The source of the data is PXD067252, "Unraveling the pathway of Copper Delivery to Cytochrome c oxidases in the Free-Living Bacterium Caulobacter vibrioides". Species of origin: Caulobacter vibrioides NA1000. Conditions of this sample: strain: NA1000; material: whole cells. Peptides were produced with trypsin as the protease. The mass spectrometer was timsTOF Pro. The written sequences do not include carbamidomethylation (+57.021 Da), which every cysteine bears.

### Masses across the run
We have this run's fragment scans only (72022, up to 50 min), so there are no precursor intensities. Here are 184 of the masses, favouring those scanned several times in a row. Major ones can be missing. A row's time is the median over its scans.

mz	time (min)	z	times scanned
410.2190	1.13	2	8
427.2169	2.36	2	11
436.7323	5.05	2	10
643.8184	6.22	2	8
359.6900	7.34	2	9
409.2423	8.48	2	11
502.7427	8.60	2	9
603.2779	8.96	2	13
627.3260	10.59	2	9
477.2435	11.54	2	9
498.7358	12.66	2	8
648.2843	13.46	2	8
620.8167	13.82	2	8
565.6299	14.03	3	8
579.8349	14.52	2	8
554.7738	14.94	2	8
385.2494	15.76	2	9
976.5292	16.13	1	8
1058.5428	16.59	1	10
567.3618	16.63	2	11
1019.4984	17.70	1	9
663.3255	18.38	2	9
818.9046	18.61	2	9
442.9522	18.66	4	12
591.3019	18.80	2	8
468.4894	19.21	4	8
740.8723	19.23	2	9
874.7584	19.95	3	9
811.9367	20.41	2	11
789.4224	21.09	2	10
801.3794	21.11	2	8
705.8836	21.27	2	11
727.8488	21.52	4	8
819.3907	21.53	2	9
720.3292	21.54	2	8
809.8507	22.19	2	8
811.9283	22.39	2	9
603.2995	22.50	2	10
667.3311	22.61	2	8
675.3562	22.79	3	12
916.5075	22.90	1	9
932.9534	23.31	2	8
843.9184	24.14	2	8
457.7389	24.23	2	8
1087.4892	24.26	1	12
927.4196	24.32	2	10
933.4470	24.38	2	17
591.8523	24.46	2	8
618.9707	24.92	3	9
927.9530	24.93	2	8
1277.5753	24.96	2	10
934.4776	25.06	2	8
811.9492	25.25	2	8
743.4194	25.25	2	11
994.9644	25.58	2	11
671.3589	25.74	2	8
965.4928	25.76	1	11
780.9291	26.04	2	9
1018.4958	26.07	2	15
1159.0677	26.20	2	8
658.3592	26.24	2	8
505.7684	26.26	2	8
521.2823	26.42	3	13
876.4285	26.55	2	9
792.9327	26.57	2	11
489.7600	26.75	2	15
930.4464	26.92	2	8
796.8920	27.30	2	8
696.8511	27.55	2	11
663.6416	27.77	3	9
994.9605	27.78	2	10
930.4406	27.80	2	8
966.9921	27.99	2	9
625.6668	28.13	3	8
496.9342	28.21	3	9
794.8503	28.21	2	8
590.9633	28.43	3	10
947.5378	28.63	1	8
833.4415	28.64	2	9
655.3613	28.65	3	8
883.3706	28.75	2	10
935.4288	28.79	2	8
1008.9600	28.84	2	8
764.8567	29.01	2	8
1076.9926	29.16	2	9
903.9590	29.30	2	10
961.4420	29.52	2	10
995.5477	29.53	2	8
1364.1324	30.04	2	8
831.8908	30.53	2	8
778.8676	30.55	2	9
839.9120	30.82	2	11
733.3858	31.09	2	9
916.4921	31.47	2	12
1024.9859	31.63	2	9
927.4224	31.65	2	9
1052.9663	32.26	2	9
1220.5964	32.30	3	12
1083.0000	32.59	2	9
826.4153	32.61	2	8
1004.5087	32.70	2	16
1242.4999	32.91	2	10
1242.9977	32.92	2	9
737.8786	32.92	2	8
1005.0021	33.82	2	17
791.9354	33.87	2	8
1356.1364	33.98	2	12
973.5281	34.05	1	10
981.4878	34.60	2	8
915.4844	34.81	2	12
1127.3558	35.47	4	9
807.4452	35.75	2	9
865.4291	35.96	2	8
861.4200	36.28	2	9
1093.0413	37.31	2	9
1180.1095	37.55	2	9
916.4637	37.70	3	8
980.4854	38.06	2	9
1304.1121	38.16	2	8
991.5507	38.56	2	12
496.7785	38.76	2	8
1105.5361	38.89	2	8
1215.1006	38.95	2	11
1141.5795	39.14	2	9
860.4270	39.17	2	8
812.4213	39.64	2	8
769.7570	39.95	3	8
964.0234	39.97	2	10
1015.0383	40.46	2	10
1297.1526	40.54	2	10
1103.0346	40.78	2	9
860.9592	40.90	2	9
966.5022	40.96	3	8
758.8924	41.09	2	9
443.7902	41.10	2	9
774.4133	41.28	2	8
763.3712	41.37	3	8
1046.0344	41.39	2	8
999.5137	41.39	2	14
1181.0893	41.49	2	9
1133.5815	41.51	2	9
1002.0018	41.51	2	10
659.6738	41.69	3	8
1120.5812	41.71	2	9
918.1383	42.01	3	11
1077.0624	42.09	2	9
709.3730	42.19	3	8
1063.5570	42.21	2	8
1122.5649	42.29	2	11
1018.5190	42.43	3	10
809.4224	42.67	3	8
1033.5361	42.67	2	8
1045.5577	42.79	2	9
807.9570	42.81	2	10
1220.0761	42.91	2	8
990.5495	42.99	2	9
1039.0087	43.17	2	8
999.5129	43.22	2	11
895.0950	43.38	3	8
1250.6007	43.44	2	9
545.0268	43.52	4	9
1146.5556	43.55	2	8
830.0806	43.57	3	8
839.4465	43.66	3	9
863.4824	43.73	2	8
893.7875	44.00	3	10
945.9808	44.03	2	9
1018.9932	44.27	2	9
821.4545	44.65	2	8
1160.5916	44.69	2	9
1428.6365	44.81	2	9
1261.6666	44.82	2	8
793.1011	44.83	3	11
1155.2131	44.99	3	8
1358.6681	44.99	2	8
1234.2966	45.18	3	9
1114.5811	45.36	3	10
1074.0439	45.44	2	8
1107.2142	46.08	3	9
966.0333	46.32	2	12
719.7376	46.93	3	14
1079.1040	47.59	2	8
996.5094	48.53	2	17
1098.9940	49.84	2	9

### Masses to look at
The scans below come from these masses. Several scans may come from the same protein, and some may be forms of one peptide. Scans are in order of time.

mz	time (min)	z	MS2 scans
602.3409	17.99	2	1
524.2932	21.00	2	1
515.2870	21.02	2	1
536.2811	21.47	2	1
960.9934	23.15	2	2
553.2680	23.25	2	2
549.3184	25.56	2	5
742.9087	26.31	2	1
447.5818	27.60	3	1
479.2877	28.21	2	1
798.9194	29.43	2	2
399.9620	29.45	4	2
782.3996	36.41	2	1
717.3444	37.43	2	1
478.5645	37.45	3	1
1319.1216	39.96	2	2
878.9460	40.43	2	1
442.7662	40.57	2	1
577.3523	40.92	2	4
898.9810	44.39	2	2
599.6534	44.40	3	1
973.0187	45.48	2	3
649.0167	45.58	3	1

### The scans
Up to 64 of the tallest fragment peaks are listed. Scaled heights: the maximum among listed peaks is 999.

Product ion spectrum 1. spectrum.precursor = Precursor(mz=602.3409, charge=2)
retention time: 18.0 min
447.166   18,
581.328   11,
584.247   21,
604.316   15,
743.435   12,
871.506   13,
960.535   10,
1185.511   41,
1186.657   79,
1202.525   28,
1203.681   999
Leading candidate: RSVTTVVQASR, probability 90%
Source protein: Aminopeptidase (CCNA_02588, A0A0H3CB14)
Peak labels:
960.535: y9
743.435: b7
871.506: b8
1203.681: parent

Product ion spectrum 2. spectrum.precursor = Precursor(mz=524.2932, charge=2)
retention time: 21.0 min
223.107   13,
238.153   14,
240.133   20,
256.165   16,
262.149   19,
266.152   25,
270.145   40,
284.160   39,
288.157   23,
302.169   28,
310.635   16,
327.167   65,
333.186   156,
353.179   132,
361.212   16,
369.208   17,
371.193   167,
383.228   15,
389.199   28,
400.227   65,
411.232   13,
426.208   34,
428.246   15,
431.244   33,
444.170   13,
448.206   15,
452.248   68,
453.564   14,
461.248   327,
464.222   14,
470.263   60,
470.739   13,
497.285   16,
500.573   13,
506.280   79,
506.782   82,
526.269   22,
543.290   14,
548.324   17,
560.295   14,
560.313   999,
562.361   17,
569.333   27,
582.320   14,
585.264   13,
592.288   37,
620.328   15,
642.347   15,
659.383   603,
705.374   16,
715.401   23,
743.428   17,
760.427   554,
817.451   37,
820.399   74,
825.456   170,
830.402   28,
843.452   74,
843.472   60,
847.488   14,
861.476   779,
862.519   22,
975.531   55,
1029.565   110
Leading candidate: SVTTVVQASR, probability 99%
Source protein: Aminopeptidase (CCNA_02588, A0A0H3CB14)
Peak labels:
262.149: y2
333.186: y3
461.248: y4
560.313: y5
659.383: y6
760.427: y7
861.476: y8
431.244: y8^2
288.157: b3
389.199: b4
715.401: b7
543.290: y5-NH3
642.347: y6-NH3
843.472: y8-H2O
270.145: b3-H2O
371.193: b4-H2O
470.263: b5-H2O
569.333: b6-H2O
284.160: int VTT-H2O
302.169: int VTT
428.246: int TVVQ

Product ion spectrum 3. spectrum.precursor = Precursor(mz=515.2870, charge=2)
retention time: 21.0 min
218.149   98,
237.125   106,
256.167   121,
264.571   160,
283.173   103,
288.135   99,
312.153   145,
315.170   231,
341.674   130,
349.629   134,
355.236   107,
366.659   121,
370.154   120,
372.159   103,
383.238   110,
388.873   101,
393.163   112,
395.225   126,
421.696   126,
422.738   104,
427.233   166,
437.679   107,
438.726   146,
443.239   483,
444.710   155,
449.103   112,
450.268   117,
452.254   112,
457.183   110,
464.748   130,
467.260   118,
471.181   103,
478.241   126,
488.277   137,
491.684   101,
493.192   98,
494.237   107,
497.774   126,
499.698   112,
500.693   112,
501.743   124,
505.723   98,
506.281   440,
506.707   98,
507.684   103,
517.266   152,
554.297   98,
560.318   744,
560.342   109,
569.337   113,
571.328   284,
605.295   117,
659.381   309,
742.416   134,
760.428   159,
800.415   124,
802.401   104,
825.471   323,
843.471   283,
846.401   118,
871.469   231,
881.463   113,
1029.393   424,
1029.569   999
Compared with scan 2, the neutral mass is about 18.01 Da lighter. The peaks in common include that scan's y5, y6 and y7. Shifted by that mass: that scan's y8 to 843.471.
Leading candidate: SVT(-h2o)TVVQASR, probability 50%; else SVTT(-h2o)VVQASR, probability 35%; else none of these, probability 15%
Source protein: Aminopeptidase (CCNA_02588, A0A0H3CB14)
Peak labels, taking the likeliest candidate:
560.318: y5
659.381: y6
760.428: y7
843.471: y8
569.337: b6
443.239: y4-H2O
742.416: y7-H2O
825.471: y8-H2O
452.254: b5-H2O
506.281: parent-H2O^2
1029.569: parent

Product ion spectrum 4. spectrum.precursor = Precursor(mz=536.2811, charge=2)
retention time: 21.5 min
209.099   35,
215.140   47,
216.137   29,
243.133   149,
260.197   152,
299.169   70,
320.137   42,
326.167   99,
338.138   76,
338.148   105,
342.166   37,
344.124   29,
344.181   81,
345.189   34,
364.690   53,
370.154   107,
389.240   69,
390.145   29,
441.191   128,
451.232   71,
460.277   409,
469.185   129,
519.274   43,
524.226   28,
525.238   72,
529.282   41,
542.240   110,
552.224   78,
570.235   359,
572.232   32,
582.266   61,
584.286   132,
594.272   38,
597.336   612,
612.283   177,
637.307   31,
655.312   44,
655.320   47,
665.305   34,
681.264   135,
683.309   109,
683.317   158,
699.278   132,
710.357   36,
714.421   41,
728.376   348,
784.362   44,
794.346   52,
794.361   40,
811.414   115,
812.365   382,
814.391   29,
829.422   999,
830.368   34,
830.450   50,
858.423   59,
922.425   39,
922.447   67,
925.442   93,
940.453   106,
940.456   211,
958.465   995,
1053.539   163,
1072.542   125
Leading candidate: LETMHAELK, probability 99%
Source protein: histidine kinase (CCNA_02587, A0A0H3CAX2)
Peak labels:
260.197: y2
389.240: y3
460.277: y4
597.336: y5
299.169: y5^2
728.376: y6
364.690: y6^2
829.422: y7
958.465: y8
243.133: b2
344.181: b3
612.283: b5
683.317: b6
342.166: b6^2
812.365: b7
925.442: b8
811.414: y7-H2O
940.456: y8-H2O
326.167: b3-H2O
594.272: b5-H2O
665.305: b6-H2O
794.346: b7-H2O
215.140: a2
584.286: a5
655.320: a6
784.362: a7
320.137: int HAE-H2O
338.148: int HAE
370.154: int TMH
441.191: int TMHA
451.232: int HAEL
469.185: int MHAE

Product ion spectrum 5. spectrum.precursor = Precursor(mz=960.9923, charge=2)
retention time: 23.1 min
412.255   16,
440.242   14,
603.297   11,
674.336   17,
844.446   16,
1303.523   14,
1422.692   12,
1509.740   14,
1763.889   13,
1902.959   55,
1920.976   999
Leading candidate: GVIAASAGNHAQGLAYHGAR, probability 90%
Source protein: L-threonine dehydratase catabolic TdcB (CCNA_03750, A0A0H3CE74)
Peak labels:
440.242: y4
603.297: y5
674.336: y6
844.446: y8
1422.692: y14
1509.740: y15
412.255: b5
1920.976: parent

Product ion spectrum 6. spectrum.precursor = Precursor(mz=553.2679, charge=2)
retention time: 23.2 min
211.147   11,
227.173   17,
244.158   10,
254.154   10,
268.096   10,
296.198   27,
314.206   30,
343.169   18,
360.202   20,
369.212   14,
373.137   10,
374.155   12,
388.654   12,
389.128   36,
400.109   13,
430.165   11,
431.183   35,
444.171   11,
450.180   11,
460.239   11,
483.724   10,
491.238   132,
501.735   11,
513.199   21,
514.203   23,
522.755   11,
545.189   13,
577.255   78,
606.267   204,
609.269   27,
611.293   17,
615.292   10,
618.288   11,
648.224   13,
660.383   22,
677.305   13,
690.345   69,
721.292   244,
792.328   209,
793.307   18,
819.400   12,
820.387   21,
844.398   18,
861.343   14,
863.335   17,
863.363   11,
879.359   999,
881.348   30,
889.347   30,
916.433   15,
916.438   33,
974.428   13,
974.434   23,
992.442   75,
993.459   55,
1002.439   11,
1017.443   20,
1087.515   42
Leading candidate: ILSADDMQGR, probability 99%
Source protein: Aminopeptidase (CCNA_02588, A0A0H3CB14)
Peak labels:
360.202: y3
491.238: y4
606.267: y5
721.292: y6
792.328: y7
879.359: y8
992.442: y9
227.173: b2
314.206: b3
615.292: b6
343.169: y3-NH3
861.343: y8-H2O
431.183: y8-H2O^2
974.434: y9-H2O
296.198: b3-H2O
389.128: int SADD

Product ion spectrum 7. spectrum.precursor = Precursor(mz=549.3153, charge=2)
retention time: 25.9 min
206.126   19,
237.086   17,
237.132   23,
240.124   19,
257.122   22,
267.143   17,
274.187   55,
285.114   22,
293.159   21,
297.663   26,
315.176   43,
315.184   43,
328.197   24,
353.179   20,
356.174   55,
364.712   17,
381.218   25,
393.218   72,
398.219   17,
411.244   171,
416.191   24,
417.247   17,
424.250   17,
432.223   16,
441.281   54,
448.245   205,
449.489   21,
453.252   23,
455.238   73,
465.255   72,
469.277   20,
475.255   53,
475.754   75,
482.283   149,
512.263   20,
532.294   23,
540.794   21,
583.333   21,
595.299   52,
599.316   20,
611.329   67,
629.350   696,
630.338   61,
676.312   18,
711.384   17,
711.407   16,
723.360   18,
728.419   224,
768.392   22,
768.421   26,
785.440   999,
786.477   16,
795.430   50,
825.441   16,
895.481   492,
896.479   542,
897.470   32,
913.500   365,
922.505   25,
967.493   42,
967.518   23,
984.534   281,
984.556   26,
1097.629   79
Leading candidate: no confident match

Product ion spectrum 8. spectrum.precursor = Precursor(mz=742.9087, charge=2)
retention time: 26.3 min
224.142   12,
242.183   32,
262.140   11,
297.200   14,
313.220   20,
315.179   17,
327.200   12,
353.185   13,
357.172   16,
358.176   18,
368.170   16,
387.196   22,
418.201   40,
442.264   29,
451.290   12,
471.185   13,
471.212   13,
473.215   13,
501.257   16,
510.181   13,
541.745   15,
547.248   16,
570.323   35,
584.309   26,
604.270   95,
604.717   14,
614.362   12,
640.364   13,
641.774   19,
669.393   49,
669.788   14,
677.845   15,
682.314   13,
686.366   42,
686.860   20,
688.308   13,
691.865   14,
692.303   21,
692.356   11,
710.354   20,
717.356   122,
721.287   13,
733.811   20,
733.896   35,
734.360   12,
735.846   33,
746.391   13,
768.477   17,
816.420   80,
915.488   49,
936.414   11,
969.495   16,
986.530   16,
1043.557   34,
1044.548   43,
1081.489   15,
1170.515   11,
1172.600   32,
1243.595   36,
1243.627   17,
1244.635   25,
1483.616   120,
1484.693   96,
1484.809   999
Leading candidate: LKAEGAVVLGEGADR, probability 99%
Source protein: Cysteine desulfurase (CCNA_01941, A0A0H3CAQ6)
Peak labels:
418.201: y4
547.248: y5
604.270: y6
717.356: y7
816.420: y8
915.488: y9
986.530: y10
1043.557: y11
1172.600: y12
1243.627: y13
686.366: y14^2
242.183: b2
313.220: b3
442.264: b4
570.323: b6
669.393: b7
969.495: y10-NH3
677.845: y14-NH3^2
733.896: parent-H2O^2
1484.809: parent
327.200: int GAVV
1244.635: y13 isotope

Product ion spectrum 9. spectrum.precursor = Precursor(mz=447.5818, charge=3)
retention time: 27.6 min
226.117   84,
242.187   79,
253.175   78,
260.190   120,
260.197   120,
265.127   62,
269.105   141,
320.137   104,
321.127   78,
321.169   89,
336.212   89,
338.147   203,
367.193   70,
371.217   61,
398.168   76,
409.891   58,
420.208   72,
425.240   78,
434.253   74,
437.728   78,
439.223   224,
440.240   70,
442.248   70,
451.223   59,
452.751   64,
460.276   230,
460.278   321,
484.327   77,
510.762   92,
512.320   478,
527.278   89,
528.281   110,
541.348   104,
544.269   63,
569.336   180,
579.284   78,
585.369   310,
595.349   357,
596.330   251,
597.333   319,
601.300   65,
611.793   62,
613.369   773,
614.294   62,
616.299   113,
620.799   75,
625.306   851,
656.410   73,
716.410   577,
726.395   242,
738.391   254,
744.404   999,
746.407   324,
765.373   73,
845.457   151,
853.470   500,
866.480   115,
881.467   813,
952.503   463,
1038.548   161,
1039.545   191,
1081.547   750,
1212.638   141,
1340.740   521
Compared with scan 4, the neutral mass is about 269.18 Da heavier. Recurring here: that scan's y2, y4 and y5. Shifted by that mass: scan 4's b2 to 512.320 (b4 here), b3 to 613.369 (b5 here), b5 to 881.467 (b7 here), b6 to 952.503 (b8 here), b7 to 1081.547 (b9 here).
Leading candidate: LRLETMHAELK, probability 99%
Source protein: histidine kinase (CCNA_02587, A0A0H3CAX2)
Peak labels:
260.197: y2
460.276: y4
597.333: y5
409.891: y10^3
512.320: b4
613.369: b5
744.404: b6
881.467: b7
952.503: b8
1081.547: b9
242.187: y2-H2O
527.278: y9-H2O^2
726.395: b6-H2O
484.327: a4
585.369: a5
716.410: a6
853.470: a7
1340.740: parent
269.105: int MH
320.137: int HAE-H2O
338.147: int HAE

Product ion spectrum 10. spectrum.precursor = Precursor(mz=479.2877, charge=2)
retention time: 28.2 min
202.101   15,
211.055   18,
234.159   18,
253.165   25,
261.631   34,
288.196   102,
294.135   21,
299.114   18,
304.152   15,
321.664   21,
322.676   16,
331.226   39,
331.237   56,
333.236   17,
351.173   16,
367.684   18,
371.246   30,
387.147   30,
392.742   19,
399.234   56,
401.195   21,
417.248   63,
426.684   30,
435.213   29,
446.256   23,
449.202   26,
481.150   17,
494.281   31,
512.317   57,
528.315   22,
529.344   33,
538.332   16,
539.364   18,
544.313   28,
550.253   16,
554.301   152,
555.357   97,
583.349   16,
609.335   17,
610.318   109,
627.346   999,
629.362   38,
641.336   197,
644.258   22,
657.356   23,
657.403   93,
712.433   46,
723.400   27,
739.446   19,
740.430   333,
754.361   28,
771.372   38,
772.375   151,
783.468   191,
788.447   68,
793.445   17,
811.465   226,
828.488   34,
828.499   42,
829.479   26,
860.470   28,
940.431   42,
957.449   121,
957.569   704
Leading candidate: RLELDIAK, probability 98%
Source protein: histidine kinase (CCNA_02587, A0A0H3CAX2)
Peak labels:
331.237: y3
446.256: y4
399.234: b3
512.317: b4
627.346: b5
740.430: b6
811.465: b7
783.468: y7-H2O
253.165: b2-NH3
609.335: b5-H2O
610.318: b5-NH3
723.400: b6-NH3
712.433: a6
957.569: parent

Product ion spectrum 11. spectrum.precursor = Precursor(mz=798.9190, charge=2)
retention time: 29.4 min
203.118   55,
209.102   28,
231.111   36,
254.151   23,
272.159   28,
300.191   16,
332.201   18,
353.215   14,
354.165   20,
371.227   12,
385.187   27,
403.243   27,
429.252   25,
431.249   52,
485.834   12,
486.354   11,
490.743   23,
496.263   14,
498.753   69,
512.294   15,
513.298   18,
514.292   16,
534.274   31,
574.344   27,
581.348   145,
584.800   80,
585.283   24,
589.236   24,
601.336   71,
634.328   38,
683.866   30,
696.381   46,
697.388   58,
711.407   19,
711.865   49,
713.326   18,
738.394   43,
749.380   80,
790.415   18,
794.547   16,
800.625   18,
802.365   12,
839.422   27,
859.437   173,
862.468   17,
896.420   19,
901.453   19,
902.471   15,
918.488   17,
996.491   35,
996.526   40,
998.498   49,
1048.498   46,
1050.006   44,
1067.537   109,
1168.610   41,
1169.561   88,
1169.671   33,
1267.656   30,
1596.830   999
Leading candidate: VMVVTAHYDHLGVR, probability 99%
Source protein: Aminopeptidase (CCNA_02588, A0A0H3CB14)
Peak labels:
581.348: y5
696.381: y6
859.437: y7
996.491: y8
498.753: y8^2
1067.537: y9
534.274: y9^2
584.800: y10^2
1267.656: y11
634.328: y11^2
683.866: y12^2
749.380: y13^2
429.252: b4
601.336: b6
738.394: b7
901.453: b8
711.865: b13^2
512.294: b5-H2O
203.118: a2
790.415: parent-NH3^2
1596.830: parent
254.151: int VTA-H2O
272.159: int VTA
300.191: int VVT
371.227: int VVTA

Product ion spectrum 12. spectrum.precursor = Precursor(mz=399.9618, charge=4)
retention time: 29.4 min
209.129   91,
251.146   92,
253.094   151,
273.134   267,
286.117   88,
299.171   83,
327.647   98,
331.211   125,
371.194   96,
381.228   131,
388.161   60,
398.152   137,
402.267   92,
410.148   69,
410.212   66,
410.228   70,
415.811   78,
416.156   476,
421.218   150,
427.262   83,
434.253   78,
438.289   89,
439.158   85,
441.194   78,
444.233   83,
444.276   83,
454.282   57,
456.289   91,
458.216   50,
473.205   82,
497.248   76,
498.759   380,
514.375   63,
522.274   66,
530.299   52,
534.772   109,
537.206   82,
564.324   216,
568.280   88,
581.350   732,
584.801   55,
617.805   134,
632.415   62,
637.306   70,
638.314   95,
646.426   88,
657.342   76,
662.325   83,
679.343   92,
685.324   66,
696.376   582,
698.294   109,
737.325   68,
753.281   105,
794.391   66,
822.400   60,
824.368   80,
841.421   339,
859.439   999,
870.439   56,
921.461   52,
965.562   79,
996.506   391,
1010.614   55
The same neutral mass as scan 11, at another charge and at about the same time. The peaks in common include scan 11's y5, y6, y7, y8, y8^2 and y10^2.
Leading candidate: VMVVTAHYDHLGVR, probability 99%
Source protein: Aminopeptidase (CCNA_02588, A0A0H3CB14)
Peak labels:
331.211: y3
581.350: y5
696.376: y6
859.439: y7
996.506: y8
498.759: y8^2
584.801: y10^2
530.299: b5
662.325: b12^2
427.262: y4-NH3
564.324: y5-NH3
679.343: y6-NH3
841.421: y7-H2O
421.218: y7-H2O^2
568.280: b10-H2O^2
253.094: int DH
416.156: int HYD

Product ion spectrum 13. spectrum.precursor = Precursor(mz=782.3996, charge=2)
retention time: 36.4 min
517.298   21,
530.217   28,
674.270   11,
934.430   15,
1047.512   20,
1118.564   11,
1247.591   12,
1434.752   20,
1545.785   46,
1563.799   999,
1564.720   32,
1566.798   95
Leading candidate: EREDSGLFLAEGLK, probability 90%
Source protein: 23S rRNA methyltransferase (CCNA_01245, A0A0H3C6W2)
Peak labels:
517.298: y5
1434.752: y13
530.217: b4
674.270: b6
934.430: b8
1047.512: b9
1118.564: b10
1247.591: b11
1563.799: parent

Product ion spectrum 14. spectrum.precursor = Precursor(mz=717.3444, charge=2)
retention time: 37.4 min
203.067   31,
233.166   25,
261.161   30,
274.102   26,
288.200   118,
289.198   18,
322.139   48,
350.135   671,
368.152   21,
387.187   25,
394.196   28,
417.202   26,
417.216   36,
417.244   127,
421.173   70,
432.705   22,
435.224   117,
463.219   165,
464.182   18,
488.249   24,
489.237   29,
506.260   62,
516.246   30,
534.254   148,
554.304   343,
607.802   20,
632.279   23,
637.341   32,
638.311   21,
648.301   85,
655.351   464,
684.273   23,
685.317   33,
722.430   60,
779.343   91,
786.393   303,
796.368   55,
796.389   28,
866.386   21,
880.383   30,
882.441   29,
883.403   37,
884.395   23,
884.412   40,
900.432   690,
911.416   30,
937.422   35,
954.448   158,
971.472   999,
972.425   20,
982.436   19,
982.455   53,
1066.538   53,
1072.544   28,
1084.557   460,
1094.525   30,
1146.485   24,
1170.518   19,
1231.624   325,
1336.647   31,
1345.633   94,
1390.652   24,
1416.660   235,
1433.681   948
Leading candidate: SDFLANMTHELR, probability 99%
Source protein: histidine kinase (CCNA_02587, A0A0H3CAX2)
Peak labels:
288.200: y2
417.244: y3
554.304: y4
655.351: y5
786.393: y6
900.432: y7
971.472: y8
1084.557: y9
1231.624: y10
203.067: b2
350.135: b3
463.219: b4
534.254: b5
648.301: b6
779.343: b7
880.383: b8
1146.485: b10
637.341: y5-H2O
883.403: y7-NH3
954.448: y8-NH3
1066.538: y9-H2O
607.802: y10-NH3^2
516.246: b5-H2O
322.139: a3
435.224: a4
506.260: a5
1433.681: parent
233.166: int FL-CO
261.161: int FL
884.412: y7-NH3 isotope

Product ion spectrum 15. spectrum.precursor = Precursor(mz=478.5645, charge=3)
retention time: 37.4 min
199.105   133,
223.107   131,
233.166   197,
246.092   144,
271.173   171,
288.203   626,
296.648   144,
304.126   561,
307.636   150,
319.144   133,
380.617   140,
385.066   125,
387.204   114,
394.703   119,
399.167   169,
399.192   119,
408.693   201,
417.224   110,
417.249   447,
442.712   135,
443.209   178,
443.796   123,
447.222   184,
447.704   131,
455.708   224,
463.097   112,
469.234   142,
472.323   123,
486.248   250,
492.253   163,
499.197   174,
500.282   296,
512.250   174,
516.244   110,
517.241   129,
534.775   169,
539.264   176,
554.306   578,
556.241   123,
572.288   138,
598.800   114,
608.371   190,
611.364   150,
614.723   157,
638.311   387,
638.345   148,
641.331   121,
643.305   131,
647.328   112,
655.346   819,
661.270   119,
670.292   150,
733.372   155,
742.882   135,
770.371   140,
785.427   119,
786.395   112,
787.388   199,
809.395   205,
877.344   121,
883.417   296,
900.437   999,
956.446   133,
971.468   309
The same neutral mass as scan 14, in a different charge state and at about the same time. Shared peaks include that scan's y2, y3, y4, y5, y6, y7 and y8.
Leading candidate: SDFLANMTHELR, probability 99%
Source protein: histidine kinase (CCNA_02587, A0A0H3CAX2)
Peak labels:
288.203: y2
417.249: y3
554.306: y4
655.346: y5
786.395: y6
900.437: y7
971.468: y8
486.248: y8^2
271.173: y2-NH3
883.417: y7-NH3
516.244: b5-H2O
447.222: int DFLA
499.197: int MTHE

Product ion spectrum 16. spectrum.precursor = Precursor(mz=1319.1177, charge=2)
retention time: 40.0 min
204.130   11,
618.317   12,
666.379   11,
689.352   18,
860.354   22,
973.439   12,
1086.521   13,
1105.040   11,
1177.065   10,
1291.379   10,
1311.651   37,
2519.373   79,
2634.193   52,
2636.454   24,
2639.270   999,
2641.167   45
Leading candidate: TADAAGCGGVILVGDCVDPYSVEGVR, probability 60%; else none of these, probability 40%
Source protein: 23S rRNA methyltransferase (CCNA_01245, A0A0H3C6W2), if the peptide is right
Peak labels:
860.354: b10
973.439: b11
1086.521: b12

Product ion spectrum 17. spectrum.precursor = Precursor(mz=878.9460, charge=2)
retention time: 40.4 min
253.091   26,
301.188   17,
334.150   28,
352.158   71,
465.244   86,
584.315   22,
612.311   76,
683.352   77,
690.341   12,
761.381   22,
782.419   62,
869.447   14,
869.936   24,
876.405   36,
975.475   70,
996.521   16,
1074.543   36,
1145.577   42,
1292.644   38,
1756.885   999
Leading candidate: HDVLFAVVDAEESGLR, probability 99%
Source protein: Aminopeptidase (CCNA_02588, A0A0H3CB14)
Peak labels:
690.341: y6
761.381: y7
876.405: y8
975.475: y9
1074.543: y10
1145.577: y11
1292.644: y12
253.091: b2
352.158: b3
465.244: b4
612.311: b5
683.352: b6
782.419: b7
996.521: b9
334.150: b3-H2O
584.315: a5
869.936: parent-H2O^2
1756.885: parent

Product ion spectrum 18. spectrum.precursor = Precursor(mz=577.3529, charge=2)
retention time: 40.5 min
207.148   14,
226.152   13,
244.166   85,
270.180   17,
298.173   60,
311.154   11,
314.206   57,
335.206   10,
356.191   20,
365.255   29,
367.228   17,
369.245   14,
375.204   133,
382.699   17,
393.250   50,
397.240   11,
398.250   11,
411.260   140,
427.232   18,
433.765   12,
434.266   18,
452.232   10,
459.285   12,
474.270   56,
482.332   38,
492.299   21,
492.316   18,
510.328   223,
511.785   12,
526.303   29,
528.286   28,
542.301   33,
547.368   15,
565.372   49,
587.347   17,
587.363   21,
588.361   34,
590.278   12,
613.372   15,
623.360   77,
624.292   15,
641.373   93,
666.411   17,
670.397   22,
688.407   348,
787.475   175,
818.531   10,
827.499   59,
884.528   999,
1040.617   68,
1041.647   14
Leading candidate: LGVPVTIVMPK, probability 99%
Source protein: L-threonine dehydratase catabolic TdcB (CCNA_03750, A0A0H3CE74)
Peak labels:
244.166: y2
375.204: y3
474.270: y4
587.363: y5
688.407: y6
787.475: y7
884.528: y8
492.299: y9^2
1040.617: y10
270.180: b3
367.228: b4
670.397: y6-H2O
433.765: y8-H2O^2
314.206: int VTI
411.260: int PVTI
510.328: int PVTIV
641.373: int PVTIVM

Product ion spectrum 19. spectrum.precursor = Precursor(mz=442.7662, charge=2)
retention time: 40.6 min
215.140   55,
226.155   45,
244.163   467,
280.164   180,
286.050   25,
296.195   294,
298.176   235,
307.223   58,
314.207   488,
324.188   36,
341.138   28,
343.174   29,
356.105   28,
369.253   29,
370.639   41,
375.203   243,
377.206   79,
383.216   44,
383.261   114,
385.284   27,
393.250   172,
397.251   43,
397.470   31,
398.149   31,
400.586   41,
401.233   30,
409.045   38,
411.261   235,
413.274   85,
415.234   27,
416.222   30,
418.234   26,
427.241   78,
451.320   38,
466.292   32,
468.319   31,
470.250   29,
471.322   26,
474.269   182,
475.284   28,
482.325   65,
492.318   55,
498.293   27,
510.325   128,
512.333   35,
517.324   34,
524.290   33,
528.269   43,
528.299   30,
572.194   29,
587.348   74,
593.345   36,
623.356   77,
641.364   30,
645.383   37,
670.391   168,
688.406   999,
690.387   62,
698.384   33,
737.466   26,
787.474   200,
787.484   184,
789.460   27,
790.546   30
Against scan 18, this peptide measures about 269.17 Da lighter. Recurring here: scan 18's y2, y3, y4, y6 and y7.
Leading candidate: PVTIVMPK, probability 99%
Source protein: L-threonine dehydratase catabolic TdcB (CCNA_03750, A0A0H3CE74)
Peak labels:
244.163: y2
375.203: y3
474.269: y4
587.348: y5
688.406: y6
787.474: y7
298.176: b3
411.261: b4
510.325: b5
641.364: b6
226.155: y2-H2O
670.391: y6-H2O
280.164: b3-H2O
393.250: b4-H2O
492.318: b5-H2O
623.356: b6-H2O
383.261: a4
296.195: int VTI-H2O
314.207: int VTI
413.274: int VTIV

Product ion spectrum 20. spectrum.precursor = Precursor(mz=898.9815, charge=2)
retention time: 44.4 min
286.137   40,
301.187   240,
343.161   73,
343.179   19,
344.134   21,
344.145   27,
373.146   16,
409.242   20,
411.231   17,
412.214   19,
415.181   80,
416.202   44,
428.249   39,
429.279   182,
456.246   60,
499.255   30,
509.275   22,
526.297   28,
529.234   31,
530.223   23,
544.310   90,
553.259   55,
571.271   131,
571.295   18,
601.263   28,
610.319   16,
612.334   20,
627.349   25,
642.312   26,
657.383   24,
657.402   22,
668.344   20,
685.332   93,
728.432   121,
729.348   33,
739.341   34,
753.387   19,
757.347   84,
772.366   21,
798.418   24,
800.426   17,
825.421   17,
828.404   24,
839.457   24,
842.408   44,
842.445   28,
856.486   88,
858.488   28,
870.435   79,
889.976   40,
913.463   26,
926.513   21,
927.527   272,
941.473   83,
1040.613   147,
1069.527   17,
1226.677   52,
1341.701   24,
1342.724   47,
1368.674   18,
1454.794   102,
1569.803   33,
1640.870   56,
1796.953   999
Leading candidate: GVADLDWLAQALDKPGK, probability 99%
Source protein: Cysteine desulfurase (CCNA_01941, A0A0H3CAQ6)
Peak labels:
301.187: y3
429.279: y4
544.310: y5
657.402: y6
728.432: y7
856.486: y8
927.527: y9
1040.613: y10
1226.677: y11
1341.701: y12
1454.794: y13
1569.803: y14
1640.870: y15
343.161: b4
456.246: b5
571.271: b6
757.347: b7
870.435: b8
941.473: b9
1069.527: b10
1368.674: b13
526.297: y5-H2O
839.457: y8-NH3
553.259: b6-H2O
739.341: b7-H2O
428.249: a5
842.445: a8
889.976: parent-H2O^2
1796.953: parent
286.137: int VAD
344.145: int DLD
415.181: int ADLD
530.223: int DLDW

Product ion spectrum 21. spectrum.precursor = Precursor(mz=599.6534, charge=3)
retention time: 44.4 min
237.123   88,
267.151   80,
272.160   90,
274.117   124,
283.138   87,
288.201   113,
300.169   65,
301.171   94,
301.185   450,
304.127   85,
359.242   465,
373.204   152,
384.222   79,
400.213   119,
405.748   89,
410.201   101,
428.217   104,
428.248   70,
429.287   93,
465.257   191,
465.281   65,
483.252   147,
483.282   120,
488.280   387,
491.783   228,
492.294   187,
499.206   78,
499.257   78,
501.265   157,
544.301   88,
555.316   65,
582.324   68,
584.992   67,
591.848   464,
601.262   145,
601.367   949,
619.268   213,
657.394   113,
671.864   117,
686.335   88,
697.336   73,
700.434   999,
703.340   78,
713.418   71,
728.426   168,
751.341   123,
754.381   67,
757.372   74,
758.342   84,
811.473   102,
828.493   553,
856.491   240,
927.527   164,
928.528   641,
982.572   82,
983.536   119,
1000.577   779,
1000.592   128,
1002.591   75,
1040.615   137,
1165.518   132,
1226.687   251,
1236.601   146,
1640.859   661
Same neutral mass as scan 20, in a different charge state and at about the same time. Shared peaks include scan 20's y5, y6, y7, y8, y9, y10, y11 and y15.
Leading candidate: GVADLDWLAQALDKPGK, probability 99%
Source protein: Cysteine desulfurase (CCNA_01941, A0A0H3CAQ6)
Peak labels:
301.185: y3
429.287: y4
544.301: y5
657.394: y6
728.426: y7
856.491: y8
927.527: y9
1040.615: y10
1226.687: y11
1640.859: y15
1236.601: b12-NH3
384.222: int LAQA
428.217: int QALD
428.248: int ALDK

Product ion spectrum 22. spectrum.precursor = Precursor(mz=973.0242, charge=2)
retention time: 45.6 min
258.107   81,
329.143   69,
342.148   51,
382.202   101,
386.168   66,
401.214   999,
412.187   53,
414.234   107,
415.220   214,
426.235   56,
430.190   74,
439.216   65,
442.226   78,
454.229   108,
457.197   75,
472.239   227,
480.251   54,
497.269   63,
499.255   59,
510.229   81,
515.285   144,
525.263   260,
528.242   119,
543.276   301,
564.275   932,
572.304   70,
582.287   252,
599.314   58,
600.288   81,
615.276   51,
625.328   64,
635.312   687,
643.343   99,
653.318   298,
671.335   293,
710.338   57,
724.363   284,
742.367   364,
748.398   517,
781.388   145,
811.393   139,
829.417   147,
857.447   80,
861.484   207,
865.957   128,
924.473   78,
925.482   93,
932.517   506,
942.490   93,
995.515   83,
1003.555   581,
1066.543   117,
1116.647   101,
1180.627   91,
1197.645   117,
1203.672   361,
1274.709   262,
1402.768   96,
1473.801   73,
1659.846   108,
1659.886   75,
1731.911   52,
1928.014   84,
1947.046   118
Leading candidate: TIAEGAGAASLAALLAYPER, probability 99%
Source protein: L-threonine dehydratase catabolic TdcB (CCNA_03750, A0A0H3CE74)
Peak labels:
401.214: y3
564.275: y4
635.312: y5
748.398: y6
861.484: y7
932.517: y8
1003.555: y9
1116.647: y10
1203.672: y11
1274.709: y12
1402.768: y14
1473.801: y15
1659.886: y17
865.957: y18^2
415.220: b4
472.239: b5
543.276: b6
671.335: b8
742.367: b9
942.490: b11
1197.645: b14
857.447: y18-NH3^2
454.229: b5-H2O
525.263: b6-H2O
582.287: b7-H2O
653.318: b8-H2O
724.363: b9-H2O
811.393: b10-H2O
924.473: b11-H2O
995.515: b12-H2O
1066.543: b13-H2O
515.285: a6
643.343: a8
258.107: int AEG
329.143: int AEGA

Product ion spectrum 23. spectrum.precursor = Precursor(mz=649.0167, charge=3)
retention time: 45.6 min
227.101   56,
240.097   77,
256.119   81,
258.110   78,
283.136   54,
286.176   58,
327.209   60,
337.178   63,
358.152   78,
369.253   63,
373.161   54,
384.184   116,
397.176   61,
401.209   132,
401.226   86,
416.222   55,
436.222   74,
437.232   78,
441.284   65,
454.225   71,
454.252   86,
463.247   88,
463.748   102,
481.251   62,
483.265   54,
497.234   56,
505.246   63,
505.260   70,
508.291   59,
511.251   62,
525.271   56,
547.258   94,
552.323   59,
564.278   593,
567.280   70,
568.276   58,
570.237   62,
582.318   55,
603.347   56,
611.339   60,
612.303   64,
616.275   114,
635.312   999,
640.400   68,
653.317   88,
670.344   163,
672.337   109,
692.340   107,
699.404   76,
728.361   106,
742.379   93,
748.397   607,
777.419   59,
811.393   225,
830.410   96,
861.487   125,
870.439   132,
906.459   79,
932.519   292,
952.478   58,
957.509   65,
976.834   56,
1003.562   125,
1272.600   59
The same neutral mass as scan 22, in a different charge state and at about the same time. The peaks in common include scan 22's b9, y3, y4, y5, y6, y7, y8 and y9.
Leading candidate: TIAEGAGAASLAALLAYPER, probability 90%
Source protein: L-threonine dehydratase catabolic TdcB (CCNA_03750, A0A0H3CE74)
Peak labels:
401.209: y3
564.278: y4
635.312: y5
748.397: y6
861.487: y7
932.519: y8
1003.562: y9
286.176: b3
742.379: b9
384.184: y3-NH3
547.258: y4-NH3
454.225: b5-H2O
525.271: b6-H2O
653.317: b8-H2O
811.393: b10-H2O
227.101: int PE
240.097: int AEG-H2O
258.110: int AEG

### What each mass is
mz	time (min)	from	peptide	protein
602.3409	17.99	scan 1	RSVTTVVQASR	Aminopeptidase (A0A0H3CB14)
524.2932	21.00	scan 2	SVTTVVQASR	Aminopeptidase (A0A0H3CB14)
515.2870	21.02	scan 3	SVT(-h2o)TVVQASR (site uncertain)	Aminopeptidase (A0A0H3CB14)
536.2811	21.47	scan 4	LETMHAELK	histidine kinase (A0A0H3CAX2)
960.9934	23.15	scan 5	GVIAASAGNHAQGLAYHGAR	L-threonine dehydratase catabolic TdcB (A0A0H3CE74)
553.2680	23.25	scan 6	ILSADDMQGR	Aminopeptidase (A0A0H3CB14)
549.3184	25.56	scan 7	unassigned	-
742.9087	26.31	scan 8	LKAEGAVVLGEGADR	Cysteine desulfurase (A0A0H3CAQ6)
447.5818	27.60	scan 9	LRLETMHAELK	histidine kinase (A0A0H3CAX2)
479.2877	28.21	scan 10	RLELDIAK	histidine kinase (A0A0H3CAX2)
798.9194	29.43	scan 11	VMVVTAHYDHLGVR	Aminopeptidase (A0A0H3CB14)
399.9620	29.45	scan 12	VMVVTAHYDHLGVR	Aminopeptidase (A0A0H3CB14)
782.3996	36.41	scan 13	EREDSGLFLAEGLK	23S rRNA methyltransferase (A0A0H3C6W2)
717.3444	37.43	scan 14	SDFLANMTHELR	histidine kinase (A0A0H3CAX2)
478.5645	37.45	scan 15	SDFLANMTHELR	histidine kinase (A0A0H3CAX2)
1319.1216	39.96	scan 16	TADAAGCGGVILVGDCVDPYSVEGVR (uncertain)	23S rRNA methyltransferase (A0A0H3C6W2), if the peptide is right
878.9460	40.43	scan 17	HDVLFAVVDAEESGLR	Aminopeptidase (A0A0H3CB14)
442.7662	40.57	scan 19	PVTIVMPK	L-threonine dehydratase catabolic TdcB (A0A0H3CE74)
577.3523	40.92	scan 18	LGVPVTIVMPK	L-threonine dehydratase catabolic TdcB (A0A0H3CE74)
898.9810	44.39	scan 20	GVADLDWLAQALDKPGK	Cysteine desulfurase (A0A0H3CAQ6)
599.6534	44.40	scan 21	GVADLDWLAQALDKPGK	Cysteine desulfurase (A0A0H3CAQ6)
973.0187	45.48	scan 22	TIAEGAGAASLAALLAYPER	L-threonine dehydratase catabolic TdcB (A0A0H3CE74)
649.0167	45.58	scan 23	TIAEGAGAASLAALLAYPER	L-threonine dehydratase catabolic TdcB (A0A0H3CE74)

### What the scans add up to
- Scans 1, 2, 3, 6, 11, 12 and 17: 5 peptides of Aminopeptidase (CCNA_02588, A0A0H3CB14). These scans cover residues 36-45, 106-119, 151-166 and 284-294 of its 309 residues.
- Scans 4, 9, 10, 14 and 15: 4 peptides of histidine kinase (CCNA_02587, A0A0H3CAX2). These scans cover residues 67-77, 215-222 and 235-246 of its 605 residues.
- Scans 5, 18, 19, 22 and 23: 4 peptides of L-threonine dehydratase catabolic TdcB (CCNA_03750, A0A0H3CE74). These scans cover residues 71-101 and 271-290 of its 400 residues.
- Scans 8, 20 and 21: 2 peptides of Cysteine desulfurase (CCNA_01941, A0A0H3CAQ6). These scans cover residues 123-139 and 272-286 of its 379 residues.